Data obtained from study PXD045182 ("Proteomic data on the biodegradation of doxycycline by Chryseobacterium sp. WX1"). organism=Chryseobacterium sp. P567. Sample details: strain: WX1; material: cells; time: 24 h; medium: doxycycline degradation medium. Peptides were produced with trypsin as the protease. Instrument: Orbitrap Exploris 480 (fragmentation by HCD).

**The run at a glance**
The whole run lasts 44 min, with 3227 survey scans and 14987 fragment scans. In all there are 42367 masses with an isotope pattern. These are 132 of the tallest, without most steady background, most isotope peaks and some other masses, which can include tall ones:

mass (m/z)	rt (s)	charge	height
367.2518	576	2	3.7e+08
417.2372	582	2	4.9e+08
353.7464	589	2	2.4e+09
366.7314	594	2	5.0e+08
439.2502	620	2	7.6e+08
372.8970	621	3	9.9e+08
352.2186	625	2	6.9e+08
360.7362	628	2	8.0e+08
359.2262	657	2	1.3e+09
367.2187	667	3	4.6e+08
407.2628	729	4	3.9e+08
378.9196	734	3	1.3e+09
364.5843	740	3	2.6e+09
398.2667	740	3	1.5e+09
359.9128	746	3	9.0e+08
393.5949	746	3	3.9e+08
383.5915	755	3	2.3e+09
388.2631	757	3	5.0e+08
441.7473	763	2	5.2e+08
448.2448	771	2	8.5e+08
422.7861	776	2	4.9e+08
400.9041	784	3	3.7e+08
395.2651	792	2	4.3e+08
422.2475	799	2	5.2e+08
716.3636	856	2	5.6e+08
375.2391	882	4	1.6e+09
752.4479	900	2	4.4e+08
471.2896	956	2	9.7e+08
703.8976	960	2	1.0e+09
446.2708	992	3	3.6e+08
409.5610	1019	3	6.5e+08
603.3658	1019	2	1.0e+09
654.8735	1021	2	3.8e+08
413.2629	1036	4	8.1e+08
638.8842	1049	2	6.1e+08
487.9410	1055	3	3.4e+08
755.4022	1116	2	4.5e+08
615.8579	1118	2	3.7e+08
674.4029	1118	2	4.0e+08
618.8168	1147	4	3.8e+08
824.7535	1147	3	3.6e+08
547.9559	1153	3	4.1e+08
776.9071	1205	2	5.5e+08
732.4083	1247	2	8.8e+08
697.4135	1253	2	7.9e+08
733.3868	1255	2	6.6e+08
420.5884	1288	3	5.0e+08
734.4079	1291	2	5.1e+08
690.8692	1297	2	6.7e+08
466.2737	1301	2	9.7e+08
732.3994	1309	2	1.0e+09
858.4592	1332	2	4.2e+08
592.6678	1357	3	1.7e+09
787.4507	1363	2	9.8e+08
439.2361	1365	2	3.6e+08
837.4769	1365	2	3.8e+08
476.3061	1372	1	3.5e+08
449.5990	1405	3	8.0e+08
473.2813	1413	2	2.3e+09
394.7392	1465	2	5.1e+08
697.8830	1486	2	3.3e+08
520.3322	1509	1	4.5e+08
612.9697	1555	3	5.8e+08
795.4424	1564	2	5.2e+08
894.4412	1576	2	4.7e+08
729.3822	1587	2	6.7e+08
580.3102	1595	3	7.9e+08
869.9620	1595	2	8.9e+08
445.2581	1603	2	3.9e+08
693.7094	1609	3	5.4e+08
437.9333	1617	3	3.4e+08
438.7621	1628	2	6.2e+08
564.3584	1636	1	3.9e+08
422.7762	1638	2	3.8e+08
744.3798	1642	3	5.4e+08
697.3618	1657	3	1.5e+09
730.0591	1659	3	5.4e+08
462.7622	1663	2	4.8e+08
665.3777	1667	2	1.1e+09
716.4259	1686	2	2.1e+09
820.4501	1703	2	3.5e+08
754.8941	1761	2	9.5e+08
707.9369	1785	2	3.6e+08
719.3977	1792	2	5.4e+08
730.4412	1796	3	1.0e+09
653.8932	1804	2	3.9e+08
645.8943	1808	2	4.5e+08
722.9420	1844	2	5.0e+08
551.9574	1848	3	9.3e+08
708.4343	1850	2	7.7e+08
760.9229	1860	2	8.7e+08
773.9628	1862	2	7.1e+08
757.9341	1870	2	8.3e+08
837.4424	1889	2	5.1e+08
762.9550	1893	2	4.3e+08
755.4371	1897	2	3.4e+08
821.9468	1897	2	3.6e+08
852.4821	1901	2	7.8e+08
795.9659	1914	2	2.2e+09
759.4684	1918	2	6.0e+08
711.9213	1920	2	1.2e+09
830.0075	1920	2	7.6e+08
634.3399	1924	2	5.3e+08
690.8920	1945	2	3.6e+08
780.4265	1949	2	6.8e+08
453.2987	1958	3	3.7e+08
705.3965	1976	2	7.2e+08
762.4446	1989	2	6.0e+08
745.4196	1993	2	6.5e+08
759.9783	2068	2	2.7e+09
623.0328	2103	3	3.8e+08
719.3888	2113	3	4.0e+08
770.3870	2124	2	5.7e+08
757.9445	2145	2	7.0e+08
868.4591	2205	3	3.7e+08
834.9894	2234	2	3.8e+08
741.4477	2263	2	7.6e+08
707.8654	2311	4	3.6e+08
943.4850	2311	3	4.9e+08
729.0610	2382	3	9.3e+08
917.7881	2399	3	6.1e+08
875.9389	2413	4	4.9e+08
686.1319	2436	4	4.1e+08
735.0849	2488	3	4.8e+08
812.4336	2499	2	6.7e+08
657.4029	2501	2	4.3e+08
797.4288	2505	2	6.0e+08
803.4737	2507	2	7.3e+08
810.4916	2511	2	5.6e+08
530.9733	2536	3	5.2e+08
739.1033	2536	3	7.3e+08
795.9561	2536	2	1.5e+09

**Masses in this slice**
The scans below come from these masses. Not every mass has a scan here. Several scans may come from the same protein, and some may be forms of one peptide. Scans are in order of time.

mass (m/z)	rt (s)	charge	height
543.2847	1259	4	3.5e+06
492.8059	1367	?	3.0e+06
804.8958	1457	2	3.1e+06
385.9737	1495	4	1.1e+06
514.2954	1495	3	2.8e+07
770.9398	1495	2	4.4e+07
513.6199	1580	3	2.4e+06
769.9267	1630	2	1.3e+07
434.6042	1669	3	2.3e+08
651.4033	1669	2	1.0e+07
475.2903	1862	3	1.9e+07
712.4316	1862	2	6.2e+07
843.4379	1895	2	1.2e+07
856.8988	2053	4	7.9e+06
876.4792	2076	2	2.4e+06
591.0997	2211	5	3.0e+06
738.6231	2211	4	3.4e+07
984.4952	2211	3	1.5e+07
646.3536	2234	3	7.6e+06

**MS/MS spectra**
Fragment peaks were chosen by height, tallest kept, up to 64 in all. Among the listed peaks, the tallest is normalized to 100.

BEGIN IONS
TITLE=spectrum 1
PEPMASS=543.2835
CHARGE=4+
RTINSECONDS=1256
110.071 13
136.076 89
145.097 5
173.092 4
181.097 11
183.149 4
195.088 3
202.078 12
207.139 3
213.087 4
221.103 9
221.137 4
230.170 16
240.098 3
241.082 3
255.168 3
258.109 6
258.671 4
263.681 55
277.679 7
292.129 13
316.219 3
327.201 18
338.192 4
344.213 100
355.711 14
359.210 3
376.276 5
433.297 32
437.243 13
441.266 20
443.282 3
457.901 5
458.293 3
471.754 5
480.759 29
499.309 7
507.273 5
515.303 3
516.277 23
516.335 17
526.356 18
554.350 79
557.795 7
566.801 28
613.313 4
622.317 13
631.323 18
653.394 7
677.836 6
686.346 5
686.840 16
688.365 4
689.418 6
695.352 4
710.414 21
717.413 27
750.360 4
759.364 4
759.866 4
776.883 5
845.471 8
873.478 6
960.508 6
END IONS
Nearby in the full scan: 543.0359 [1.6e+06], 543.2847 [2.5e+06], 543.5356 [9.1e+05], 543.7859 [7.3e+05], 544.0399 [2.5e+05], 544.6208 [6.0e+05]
Identified fragments:
m/z 110.07: immonium H
m/z 136.08: immonium Y
m/z 145.10: int(TA-CO)
m/z 173.09: int(TA)
m/z 195.09: int(GH)
m/z 230.17: tag ion
m/z 240.10: int(QE-H2O)
m/z 258.11: int(QE)
m/z 292.13: int(YQ)
m/z 316.22: a1
m/z 344.21: b1
m/z 376.28: y1
m/z 433.30: y2
m/z 441.27: b2
m/z 516.34: y3-CH4SO
m/z 526.36: a3
m/z 554.35: b3
m/z 653.39: y4-CH4SO
m/z 689.42: a4
m/z 710.41: y5-CH4SO
m/z 717.41: b4
m/z 845.47: b5
m/z 873.48: y6-CH4SO
m/z 960.51: y7-CH4SO
Leading candidate: [+229.1629]-NPIYQETASYGHM[+15.9949]GK[+229.1629]
Match probability: 0.90

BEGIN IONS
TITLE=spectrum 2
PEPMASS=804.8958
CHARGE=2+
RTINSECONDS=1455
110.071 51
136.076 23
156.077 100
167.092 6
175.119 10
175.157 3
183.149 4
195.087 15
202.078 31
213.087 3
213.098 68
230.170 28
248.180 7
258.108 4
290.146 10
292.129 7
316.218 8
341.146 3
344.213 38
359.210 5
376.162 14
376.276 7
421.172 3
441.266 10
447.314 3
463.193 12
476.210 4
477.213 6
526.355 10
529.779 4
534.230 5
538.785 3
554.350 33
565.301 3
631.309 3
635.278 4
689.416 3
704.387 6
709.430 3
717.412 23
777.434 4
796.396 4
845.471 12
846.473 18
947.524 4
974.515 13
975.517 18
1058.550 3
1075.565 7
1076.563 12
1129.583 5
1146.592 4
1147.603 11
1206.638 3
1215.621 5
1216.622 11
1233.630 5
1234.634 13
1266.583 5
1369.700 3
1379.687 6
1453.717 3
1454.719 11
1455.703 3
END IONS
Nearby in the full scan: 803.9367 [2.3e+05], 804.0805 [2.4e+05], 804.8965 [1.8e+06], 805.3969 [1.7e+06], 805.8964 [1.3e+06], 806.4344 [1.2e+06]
Against scan 1, the neutral mass is about 561.33 Da lighter. Recurring here: scan 1's b1, b2, b3, b4 and b5.
Identified fragments:
m/z 110.07: immonium H
m/z 136.08: immonium Y
m/z 156.08: y1
m/z 195.09: y2-H2O
m/z 213.10: y2
m/z 230.17: tag ion
m/z 258.11: int(QE)
m/z 292.13: int(YQ)
m/z 316.22: a1
m/z 344.21: b1
m/z 376.16: y3
m/z 421.17: int(YQE)
m/z 441.27: b2
m/z 463.19: y4
m/z 526.36: a3
m/z 534.23: y5
m/z 554.35: b3
m/z 631.31: int(PIYQE)
m/z 635.28: y6
m/z 689.42: a4
m/z 717.41: b4
m/z 845.47: b5
m/z 974.52: b6
m/z 1075.57: b7
m/z 1146.59: b8
m/z 1215.62: b9-H2O
m/z 1233.63: b9
m/z 1453.72: b11
Leading candidate: [+229.1629]-NPIYQETASYGH
Match probability: 0.99

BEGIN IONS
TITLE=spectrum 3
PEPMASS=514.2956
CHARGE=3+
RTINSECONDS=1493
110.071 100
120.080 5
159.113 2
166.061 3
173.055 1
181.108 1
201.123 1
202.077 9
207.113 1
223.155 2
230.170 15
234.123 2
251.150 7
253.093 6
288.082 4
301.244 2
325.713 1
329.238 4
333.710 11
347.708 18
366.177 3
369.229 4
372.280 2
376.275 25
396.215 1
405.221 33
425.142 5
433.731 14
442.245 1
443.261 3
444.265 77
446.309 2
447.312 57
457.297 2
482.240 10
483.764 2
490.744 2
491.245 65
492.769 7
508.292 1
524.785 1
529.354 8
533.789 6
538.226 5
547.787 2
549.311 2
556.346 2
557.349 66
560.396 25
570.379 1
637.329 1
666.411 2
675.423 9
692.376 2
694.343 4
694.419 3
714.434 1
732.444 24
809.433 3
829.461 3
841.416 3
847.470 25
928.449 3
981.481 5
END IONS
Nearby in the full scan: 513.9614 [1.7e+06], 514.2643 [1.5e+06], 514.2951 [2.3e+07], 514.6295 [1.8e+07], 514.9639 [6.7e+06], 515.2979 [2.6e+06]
Identified fragments:
m/z 110.07: immonium H
m/z 173.06: int(DG)
m/z 223.16: int(LH-CO)
m/z 230.17: tag ion
m/z 251.15: int(LH)
m/z 253.09: int(HD)
m/z 288.08: int(DGD)
m/z 301.24: a1
m/z 329.24: b1
m/z 347.71: b4++
m/z 366.18: int(DLH)
m/z 376.28: y1
m/z 396.22: b5-H2O++
m/z 405.22: b5++
m/z 425.14: int(HDGD)
m/z 433.73: b6++
m/z 444.27: b2
m/z 447.31: y2
m/z 482.24: b7-H2O++
m/z 483.76: y7-H2O++
m/z 491.25: b7++
m/z 492.77: y7++
m/z 508.29: precursor-H2O+++
m/z 529.35: a3
m/z 547.79: b8++
m/z 549.31: y8++
m/z 557.35: b3
m/z 560.40: y3
m/z 675.42: y4
m/z 714.43: y5-H2O
m/z 732.44: y5
m/z 809.43: b5
m/z 829.46: y6-H2O
m/z 847.47: y6
m/z 981.48: b7
Leading candidate: [+229.1629]-VDLHDGDIAK[+229.1629]
Match probability: 0.99

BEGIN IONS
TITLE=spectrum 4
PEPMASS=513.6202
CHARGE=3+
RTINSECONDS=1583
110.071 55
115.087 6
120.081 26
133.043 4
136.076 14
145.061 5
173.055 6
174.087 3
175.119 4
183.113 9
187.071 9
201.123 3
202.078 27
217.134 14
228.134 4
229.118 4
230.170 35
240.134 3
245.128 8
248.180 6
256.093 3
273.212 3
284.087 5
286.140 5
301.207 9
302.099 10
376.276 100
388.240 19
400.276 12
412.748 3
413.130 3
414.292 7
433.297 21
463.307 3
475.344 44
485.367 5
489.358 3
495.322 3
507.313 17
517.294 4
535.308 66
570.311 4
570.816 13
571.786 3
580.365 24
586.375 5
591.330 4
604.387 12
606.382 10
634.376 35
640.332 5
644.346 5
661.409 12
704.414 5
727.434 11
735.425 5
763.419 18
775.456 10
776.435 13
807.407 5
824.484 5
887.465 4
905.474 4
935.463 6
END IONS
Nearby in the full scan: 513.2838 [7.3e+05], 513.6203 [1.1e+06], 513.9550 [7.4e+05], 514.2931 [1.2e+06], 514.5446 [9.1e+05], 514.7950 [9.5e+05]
Identified fragments:
m/z 120.08: immonium F
m/z 145.06: int(N[+0.9840]G-CO)
m/z 173.06: int(N[+0.9840]G)
m/z 187.07: int(GE)
m/z 201.12: int(VE-CO)
m/z 229.12: int(VE)
m/z 230.17: tag ion
m/z 273.21: a1
m/z 284.09: int(EN[+0.9840]G-H2O)
m/z 286.14: int(GEV)
m/z 301.21: b1
m/z 302.10: int(EN[+0.9840]G)
m/z 376.28: y1
m/z 388.24: b2
m/z 475.34: y2
m/z 507.31: a3
m/z 517.29: b3-H2O
m/z 535.31: b3
m/z 586.38: y3-H2O
m/z 604.39: y3
m/z 606.38: a4
m/z 634.38: b4
m/z 661.41: y4
m/z 735.43: a5
m/z 763.42: b5
m/z 776.44: y5
m/z 887.47: y6-H2O
m/z 905.47: y6
m/z 935.46: b7
Leading candidate: [+229.1629]-ASFVEN[+0.9840]GEVK[+229.1629]
Match probability: 0.99

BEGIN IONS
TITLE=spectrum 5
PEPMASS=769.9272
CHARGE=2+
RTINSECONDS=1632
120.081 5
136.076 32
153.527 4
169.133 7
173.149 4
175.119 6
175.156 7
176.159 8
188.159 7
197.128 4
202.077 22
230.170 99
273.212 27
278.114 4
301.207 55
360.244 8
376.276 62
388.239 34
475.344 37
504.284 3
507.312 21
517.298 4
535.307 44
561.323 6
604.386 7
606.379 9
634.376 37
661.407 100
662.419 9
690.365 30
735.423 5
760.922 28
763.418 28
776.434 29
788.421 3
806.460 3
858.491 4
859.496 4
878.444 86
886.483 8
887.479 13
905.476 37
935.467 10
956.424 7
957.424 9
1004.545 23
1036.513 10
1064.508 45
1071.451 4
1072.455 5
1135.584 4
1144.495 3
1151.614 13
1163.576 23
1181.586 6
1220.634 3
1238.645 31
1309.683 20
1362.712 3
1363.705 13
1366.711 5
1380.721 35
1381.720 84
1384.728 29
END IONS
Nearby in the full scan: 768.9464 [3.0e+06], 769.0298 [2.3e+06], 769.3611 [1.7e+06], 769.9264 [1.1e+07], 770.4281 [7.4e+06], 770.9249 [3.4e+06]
The same neutral mass as scan 4, at another charge. The peaks in common include that scan's b5, b7, y1, y2, y3, y4, y5 and y6.
Identified fragments:
m/z 120.08: immonium F
m/z 230.17: tag ion
m/z 273.21: a1
m/z 301.21: b1
m/z 360.24: a2
m/z 376.28: y1
m/z 388.24: b2
m/z 475.34: y2
m/z 507.31: a3
m/z 517.30: b3-H2O
m/z 535.31: b3
m/z 604.39: y3
m/z 606.38: a4
m/z 634.38: b4
m/z 661.41: y4
m/z 735.42: a5
m/z 760.92: precursor-H2O++
m/z 763.42: b5
m/z 776.43: y5
m/z 878.44: b6
m/z 905.48: y6
m/z 935.47: b7
m/z 1004.55: y7
m/z 1036.51: a8
m/z 1064.51: b8
m/z 1135.58: a9
m/z 1151.61: y8
m/z 1163.58: b9
m/z 1220.63: y9-H2O
m/z 1238.65: y9
Leading candidate: [+229.1629]-ASFVEN[+0.9840]GEVK[+229.1629]
Match probability: 0.99

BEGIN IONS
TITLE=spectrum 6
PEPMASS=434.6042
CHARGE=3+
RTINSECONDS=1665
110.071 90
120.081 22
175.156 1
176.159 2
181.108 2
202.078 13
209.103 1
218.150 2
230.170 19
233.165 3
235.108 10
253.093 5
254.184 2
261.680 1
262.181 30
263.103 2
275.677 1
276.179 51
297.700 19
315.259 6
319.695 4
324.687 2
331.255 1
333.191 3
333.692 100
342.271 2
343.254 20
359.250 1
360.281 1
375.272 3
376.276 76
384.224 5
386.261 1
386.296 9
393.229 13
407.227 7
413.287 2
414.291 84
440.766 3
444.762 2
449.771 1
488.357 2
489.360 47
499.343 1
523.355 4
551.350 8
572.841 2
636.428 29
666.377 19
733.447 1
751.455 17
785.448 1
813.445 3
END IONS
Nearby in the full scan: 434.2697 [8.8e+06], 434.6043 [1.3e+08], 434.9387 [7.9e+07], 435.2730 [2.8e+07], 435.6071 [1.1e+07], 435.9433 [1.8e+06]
Identified fragments:
m/z 110.07: immonium H
m/z 120.08: immonium F
m/z 181.11: int(AH-CO)
m/z 209.10: int(AH)
m/z 230.17: tag ion
m/z 235.11: int(DF-CO)
m/z 253.09: int(HD)
m/z 263.10: int(DF)
m/z 276.18: b3++
m/z 315.26: a1
m/z 324.69: b4-H2O++
m/z 333.69: b4++
m/z 343.25: b1
m/z 359.25: y1-NH3
m/z 376.28: y1
m/z 386.30: a2
m/z 407.23: b5++
m/z 414.29: b2
m/z 444.76: y5++
m/z 489.36: y2
m/z 523.36: a3
m/z 551.35: b3
m/z 636.43: y3
m/z 666.38: b4
m/z 733.45: y4-H2O
m/z 751.46: y4
m/z 785.45: a5
m/z 813.45: b5
Leading candidate: [+229.1629]-LAHDFIK[+229.1629]
Match probability: 0.99

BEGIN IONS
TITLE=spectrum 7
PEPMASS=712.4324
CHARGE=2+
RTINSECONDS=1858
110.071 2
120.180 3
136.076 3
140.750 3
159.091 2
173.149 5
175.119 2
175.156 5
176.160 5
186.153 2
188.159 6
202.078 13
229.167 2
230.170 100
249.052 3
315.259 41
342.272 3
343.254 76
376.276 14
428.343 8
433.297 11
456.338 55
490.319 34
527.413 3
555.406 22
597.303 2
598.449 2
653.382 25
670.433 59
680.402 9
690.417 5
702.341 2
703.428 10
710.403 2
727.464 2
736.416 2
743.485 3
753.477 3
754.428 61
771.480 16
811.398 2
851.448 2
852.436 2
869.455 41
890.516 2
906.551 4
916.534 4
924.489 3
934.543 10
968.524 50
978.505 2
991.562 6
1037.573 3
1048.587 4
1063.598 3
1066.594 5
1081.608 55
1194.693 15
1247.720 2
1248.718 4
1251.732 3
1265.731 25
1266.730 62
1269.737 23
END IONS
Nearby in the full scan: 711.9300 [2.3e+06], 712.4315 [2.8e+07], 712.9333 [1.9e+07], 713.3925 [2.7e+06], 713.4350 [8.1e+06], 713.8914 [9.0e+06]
Identified fragments:
m/z 136.08: immonium Y
m/z 230.17: tag ion
m/z 315.26: a1
m/z 343.25: b1
m/z 376.28: y1
m/z 428.34: a2
m/z 433.30: y2
m/z 456.34: b2
m/z 490.32: y3
m/z 527.41: a3
m/z 555.41: b3
m/z 653.38: y4
m/z 670.43: b4
m/z 703.43: precursor-H2O++
m/z 736.42: y5-H2O
m/z 743.49: a5
m/z 753.48: b5-H2O
m/z 754.43: y5
m/z 771.48: b5
m/z 851.45: y6-H2O
m/z 852.44: y6-NH3
m/z 869.46: y6
m/z 906.55: a6
m/z 916.53: b6-H2O
m/z 934.54: b6
m/z 968.52: y7
m/z 991.56: b7
m/z 1048.59: b8
m/z 1063.60: y8-H2O
m/z 1081.61: y8
Leading candidate: [+229.1629]-IIVDTYGGK[+229.1629]
Match probability: 0.99

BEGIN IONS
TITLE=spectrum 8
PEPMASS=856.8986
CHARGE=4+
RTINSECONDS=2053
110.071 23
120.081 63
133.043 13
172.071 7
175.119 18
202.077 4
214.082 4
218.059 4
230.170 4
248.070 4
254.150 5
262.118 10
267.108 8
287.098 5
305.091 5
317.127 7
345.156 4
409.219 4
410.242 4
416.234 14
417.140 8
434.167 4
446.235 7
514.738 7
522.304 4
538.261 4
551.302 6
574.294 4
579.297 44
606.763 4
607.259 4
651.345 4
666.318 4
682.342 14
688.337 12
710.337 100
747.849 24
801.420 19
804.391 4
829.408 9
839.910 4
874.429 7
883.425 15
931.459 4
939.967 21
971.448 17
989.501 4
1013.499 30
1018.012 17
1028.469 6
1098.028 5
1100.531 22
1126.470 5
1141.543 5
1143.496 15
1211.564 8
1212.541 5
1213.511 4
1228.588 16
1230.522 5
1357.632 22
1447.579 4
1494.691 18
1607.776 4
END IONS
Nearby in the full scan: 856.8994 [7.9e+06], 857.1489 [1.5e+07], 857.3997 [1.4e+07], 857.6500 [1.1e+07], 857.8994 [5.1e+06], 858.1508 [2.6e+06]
Identified fragments:
m/z 110.07: immonium H
m/z 120.08: immonium F
m/z 133.04: immonium C(cam)
m/z 172.07: int(NG)
m/z 175.12: y1
m/z 218.06: int(C[+57.0215]G)
m/z 230.17: tag ion
m/z 248.07: int(SC[+57.0215])
m/z 262.12: int(FN)
m/z 267.11: int(HE)
m/z 287.10: int(NGD)
m/z 305.09: int(SC[+57.0215]G)
m/z 317.13: int(C[+57.0215]GV)
m/z 409.22: int(SAIH)
m/z 416.23: b2
m/z 434.17: int(FNGD)
m/z 446.24: y4
m/z 551.30: a3
m/z 574.29: y5
m/z 579.30: b3
m/z 682.34: a4
m/z 688.34: y6
m/z 710.34: b4
m/z 747.85: y13++
m/z 801.42: y7
m/z 804.39: y14++
m/z 839.91: y15++
m/z 883.43: y16++
m/z 931.46: y17-NH3++
m/z 939.97: y17++
m/z 971.45: b6
m/z 989.50: y18++
m/z 1013.50: y9
m/z 1018.01: y19++
m/z 1028.47: b7
m/z 1098.03: y20++
m/z 1100.53: y10
m/z 1126.47: b8-NH3
m/z 1141.54: y21++
m/z 1143.50: b8
m/z 1211.56: y11-NH3
m/z 1213.51: b9-NH3
m/z 1228.59: y11
m/z 1230.52: b9
m/z 1357.63: y12
m/z 1447.58: b11
m/z 1494.69: y13
m/z 1607.78: y14
Leading candidate: [+229.1629]-GEYMFNGDSC[+57.0215]GVISAIHEQSPDINQGVDR
Match probability: 0.99

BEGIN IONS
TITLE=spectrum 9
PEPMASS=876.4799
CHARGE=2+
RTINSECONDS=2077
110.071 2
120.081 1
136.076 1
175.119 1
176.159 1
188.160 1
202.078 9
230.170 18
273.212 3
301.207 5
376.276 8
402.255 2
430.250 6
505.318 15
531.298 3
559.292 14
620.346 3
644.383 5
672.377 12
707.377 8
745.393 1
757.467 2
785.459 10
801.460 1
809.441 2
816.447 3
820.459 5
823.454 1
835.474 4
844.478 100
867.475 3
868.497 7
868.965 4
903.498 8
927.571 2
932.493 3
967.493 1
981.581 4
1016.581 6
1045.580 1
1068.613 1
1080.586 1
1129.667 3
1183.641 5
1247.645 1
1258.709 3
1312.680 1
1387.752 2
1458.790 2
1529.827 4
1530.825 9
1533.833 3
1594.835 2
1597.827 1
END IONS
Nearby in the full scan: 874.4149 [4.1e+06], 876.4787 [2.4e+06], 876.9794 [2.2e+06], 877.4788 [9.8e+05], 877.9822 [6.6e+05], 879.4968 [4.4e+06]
Identified fragments:
m/z 230.17: tag ion
m/z 273.21: a1
m/z 301.21: b1
m/z 376.28: y1
m/z 402.26: a2
m/z 430.25: b2
m/z 505.32: y2
m/z 531.30: a3
m/z 559.29: b3
m/z 620.35: y3
m/z 644.38: a4
m/z 672.38: b4
m/z 707.38: y4
m/z 757.47: a5
m/z 785.46: b5
m/z 820.46: y5
m/z 844.48: precursor-CH4SO++
m/z 867.48: precursor-H2O++
m/z 868.50: b6-CH4SO
m/z 903.50: y6-CH4SO
m/z 932.49: b6
m/z 967.49: y6
m/z 981.58: b7-CH4SO
m/z 1016.58: y7-CH4SO
m/z 1045.58: b7
m/z 1068.61: b8-CH4SO
m/z 1080.59: y7
m/z 1129.67: y8-CH4SO
m/z 1183.64: b9-CH4SO
m/z 1247.65: b9
m/z 1258.71: y9-CH4SO
m/z 1312.68: b10-CH4SO
m/z 1387.75: y10-CH4SO
Leading candidate: [+229.1629]-AEEILM[+15.9949]ISDEK[+229.1629]
Match probability: 0.99

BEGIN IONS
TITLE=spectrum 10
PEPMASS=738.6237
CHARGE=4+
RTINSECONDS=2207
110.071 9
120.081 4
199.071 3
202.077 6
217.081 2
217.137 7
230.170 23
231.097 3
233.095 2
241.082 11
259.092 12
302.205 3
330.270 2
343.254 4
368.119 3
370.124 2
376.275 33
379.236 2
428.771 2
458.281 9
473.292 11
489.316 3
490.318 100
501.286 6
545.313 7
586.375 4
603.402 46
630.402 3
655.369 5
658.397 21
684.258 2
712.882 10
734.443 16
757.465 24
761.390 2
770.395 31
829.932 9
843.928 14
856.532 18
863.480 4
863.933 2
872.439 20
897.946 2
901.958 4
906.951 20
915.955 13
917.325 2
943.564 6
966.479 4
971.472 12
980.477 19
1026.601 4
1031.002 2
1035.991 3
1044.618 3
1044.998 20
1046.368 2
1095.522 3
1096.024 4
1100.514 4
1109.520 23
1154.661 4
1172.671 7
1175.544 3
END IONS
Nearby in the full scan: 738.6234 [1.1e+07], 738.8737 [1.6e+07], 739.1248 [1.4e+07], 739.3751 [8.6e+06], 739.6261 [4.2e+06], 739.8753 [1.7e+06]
Identified fragments:
m/z 110.07: immonium H
m/z 120.08: immonium F
m/z 199.07: int(SE-H2O)
m/z 217.08: int(SE)
m/z 230.17: tag ion
m/z 231.10: int(EE-CO)
m/z 241.08: int(EE-H2O)
m/z 259.09: int(EE)
m/z 302.21: y3++
m/z 343.25: b1
m/z 368.12: int(HDD)
m/z 376.28: y1
m/z 458.28: b2
m/z 473.29: y2-NH3
m/z 490.32: y2
m/z 545.31: b3
m/z 586.38: y3-NH3
m/z 603.40: y3
m/z 630.40: a4
m/z 655.37: b10++
m/z 658.40: b4
m/z 712.88: b11++
m/z 734.44: y4
m/z 757.47: b5
m/z 761.39: b12-H2O++
m/z 770.40: b12++
m/z 843.93: b13++
m/z 856.53: b6
m/z 863.48: y5
m/z 863.93: b14-NH3++
m/z 872.44: b14++
m/z 906.95: b15-H2O++
m/z 915.96: b15++
m/z 943.56: b7
m/z 971.47: b16-H2O++
m/z 980.48: b16++
m/z 1026.60: b8-H2O
m/z 1035.99: b17-H2O++
m/z 1044.62: b8
m/z 1045.00: b17++
m/z 1100.51: b18-H2O++
m/z 1109.52: b18++
m/z 1154.66: b9-H2O
m/z 1172.67: b9
Leading candidate: [+229.1629]-IDSIVVSTQHDDFGSEEEMLNK[+229.1629]
Match probability: 0.99

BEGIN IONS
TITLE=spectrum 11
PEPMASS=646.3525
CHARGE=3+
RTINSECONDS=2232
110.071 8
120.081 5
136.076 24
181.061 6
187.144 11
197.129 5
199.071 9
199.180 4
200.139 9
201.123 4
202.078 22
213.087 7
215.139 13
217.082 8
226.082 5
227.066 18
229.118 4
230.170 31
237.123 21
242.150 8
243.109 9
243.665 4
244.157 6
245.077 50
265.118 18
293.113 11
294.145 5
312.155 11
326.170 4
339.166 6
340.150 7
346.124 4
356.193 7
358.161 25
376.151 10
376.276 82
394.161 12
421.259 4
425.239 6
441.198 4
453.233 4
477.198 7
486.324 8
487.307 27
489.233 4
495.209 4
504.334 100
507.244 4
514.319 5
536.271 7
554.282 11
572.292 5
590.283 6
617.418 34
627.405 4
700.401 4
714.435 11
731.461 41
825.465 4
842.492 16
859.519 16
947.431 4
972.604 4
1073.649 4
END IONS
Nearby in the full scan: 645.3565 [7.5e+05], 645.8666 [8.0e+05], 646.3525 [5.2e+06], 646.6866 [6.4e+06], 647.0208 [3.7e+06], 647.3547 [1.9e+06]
Identified fragments:
m/z 136.08: immonium Y
m/z 187.14: int(LT-CO)
m/z 197.13: int(LT-H2O)
m/z 201.12: int(DI-CO)
m/z 215.14: int(LT)
m/z 217.08: a2
m/z 227.07: b2-H2O
m/z 229.12: int(DI)
m/z 230.17: tag ion
m/z 237.12: int(TY-CO)
m/z 242.15: int(LQ)
m/z 243.11: int(QN)
m/z 244.16: y2-NH3++
m/z 245.08: b2
m/z 265.12: int(TY)
m/z 293.11: int(YE)
m/z 340.15: b3-H2O
m/z 356.19: int(LQN)
m/z 358.16: b3
m/z 376.15: int(TYE-H2O)
m/z 376.28: y1
m/z 394.16: int(TYE)
m/z 453.23: b4-H2O
m/z 486.32: y2-H2O
m/z 487.31: y2-NH3
m/z 495.21: int(TYET)
m/z 504.33: y2
m/z 507.24: int(LTYE)
m/z 554.28: b5-H2O
m/z 572.29: b5
m/z 617.42: y3
m/z 714.44: y4-NH3
m/z 731.46: y4
m/z 842.49: y5-NH3
m/z 859.52: y5
m/z 947.43: b8-H2O
m/z 972.60: y6
m/z 1073.65: y7
Leading candidate: EDILTYETLQNLQK[+229.1629]
Match probability: 0.99

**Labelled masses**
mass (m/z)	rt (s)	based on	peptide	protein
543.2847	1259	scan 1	[+229.1629]-NPIYQETASYGHM[+15.9949]GK[+229.1629]	metK
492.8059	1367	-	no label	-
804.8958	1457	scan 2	[+229.1629]-NPIYQETASYGH	metK
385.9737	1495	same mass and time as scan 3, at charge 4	[+229.1629]-VDLHDGDIAK[+229.1629]	metK
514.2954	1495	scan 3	[+229.1629]-VDLHDGDIAK[+229.1629]	metK
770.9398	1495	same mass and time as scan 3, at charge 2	[+229.1629]-VDLHDGDIAK[+229.1629]	metK
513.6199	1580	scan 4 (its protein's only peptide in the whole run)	[+229.1629]-ASFVEN[+0.9840]GEVK[+229.1629]	ABC transporter ATPase (A0A411DP08) (rests on one peptide)
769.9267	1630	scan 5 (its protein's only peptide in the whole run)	[+229.1629]-ASFVEN[+0.9840]GEVK[+229.1629]	ABC transporter ATPase (A0A411DP08) (rests on one peptide)
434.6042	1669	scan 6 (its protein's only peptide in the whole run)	[+229.1629]-LAHDFIK[+229.1629]	map (rests on one peptide)
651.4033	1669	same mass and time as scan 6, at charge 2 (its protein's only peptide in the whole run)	[+229.1629]-LAHDFIK[+229.1629]	map (rests on one peptide)
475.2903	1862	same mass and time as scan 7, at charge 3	[+229.1629]-IIVDTYGGK[+229.1629]	metK
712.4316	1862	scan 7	[+229.1629]-IIVDTYGGK[+229.1629]	metK
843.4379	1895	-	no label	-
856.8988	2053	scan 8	[+229.1629]-GEYMFNGDSC[+57.0215]GVISAIHEQSPDINQGVDR	metK
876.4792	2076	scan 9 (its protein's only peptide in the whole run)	[+229.1629]-AEEILM[+15.9949]ISDEK[+229.1629]	Aminodeoxychorismate lyase (A0A411DJZ4) (rests on one peptide)
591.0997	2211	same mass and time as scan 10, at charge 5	[+229.1629]-IDSIVVSTQHDDFGSEEEMLNK[+229.1629]	a variant or close relative of metK
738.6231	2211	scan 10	[+229.1629]-IDSIVVSTQHDDFGSEEEMLNK[+229.1629]	a variant or close relative of metK
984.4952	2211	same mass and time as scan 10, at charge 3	[+229.1629]-IDSIVVSTQHDDFGSEEEMLNK[+229.1629]	a variant or close relative of metK
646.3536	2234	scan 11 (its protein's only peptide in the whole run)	EDILTYETLQNLQK[+229.1629]	ychF (rests on one peptide)

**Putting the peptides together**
- Scans 1, 2, 3, 7, 8 and 10: 6 peptides of S-adenosylmethionine synthase (metK, A0A411DNV9, Chryseobacterium indologenes) or of its close relatives.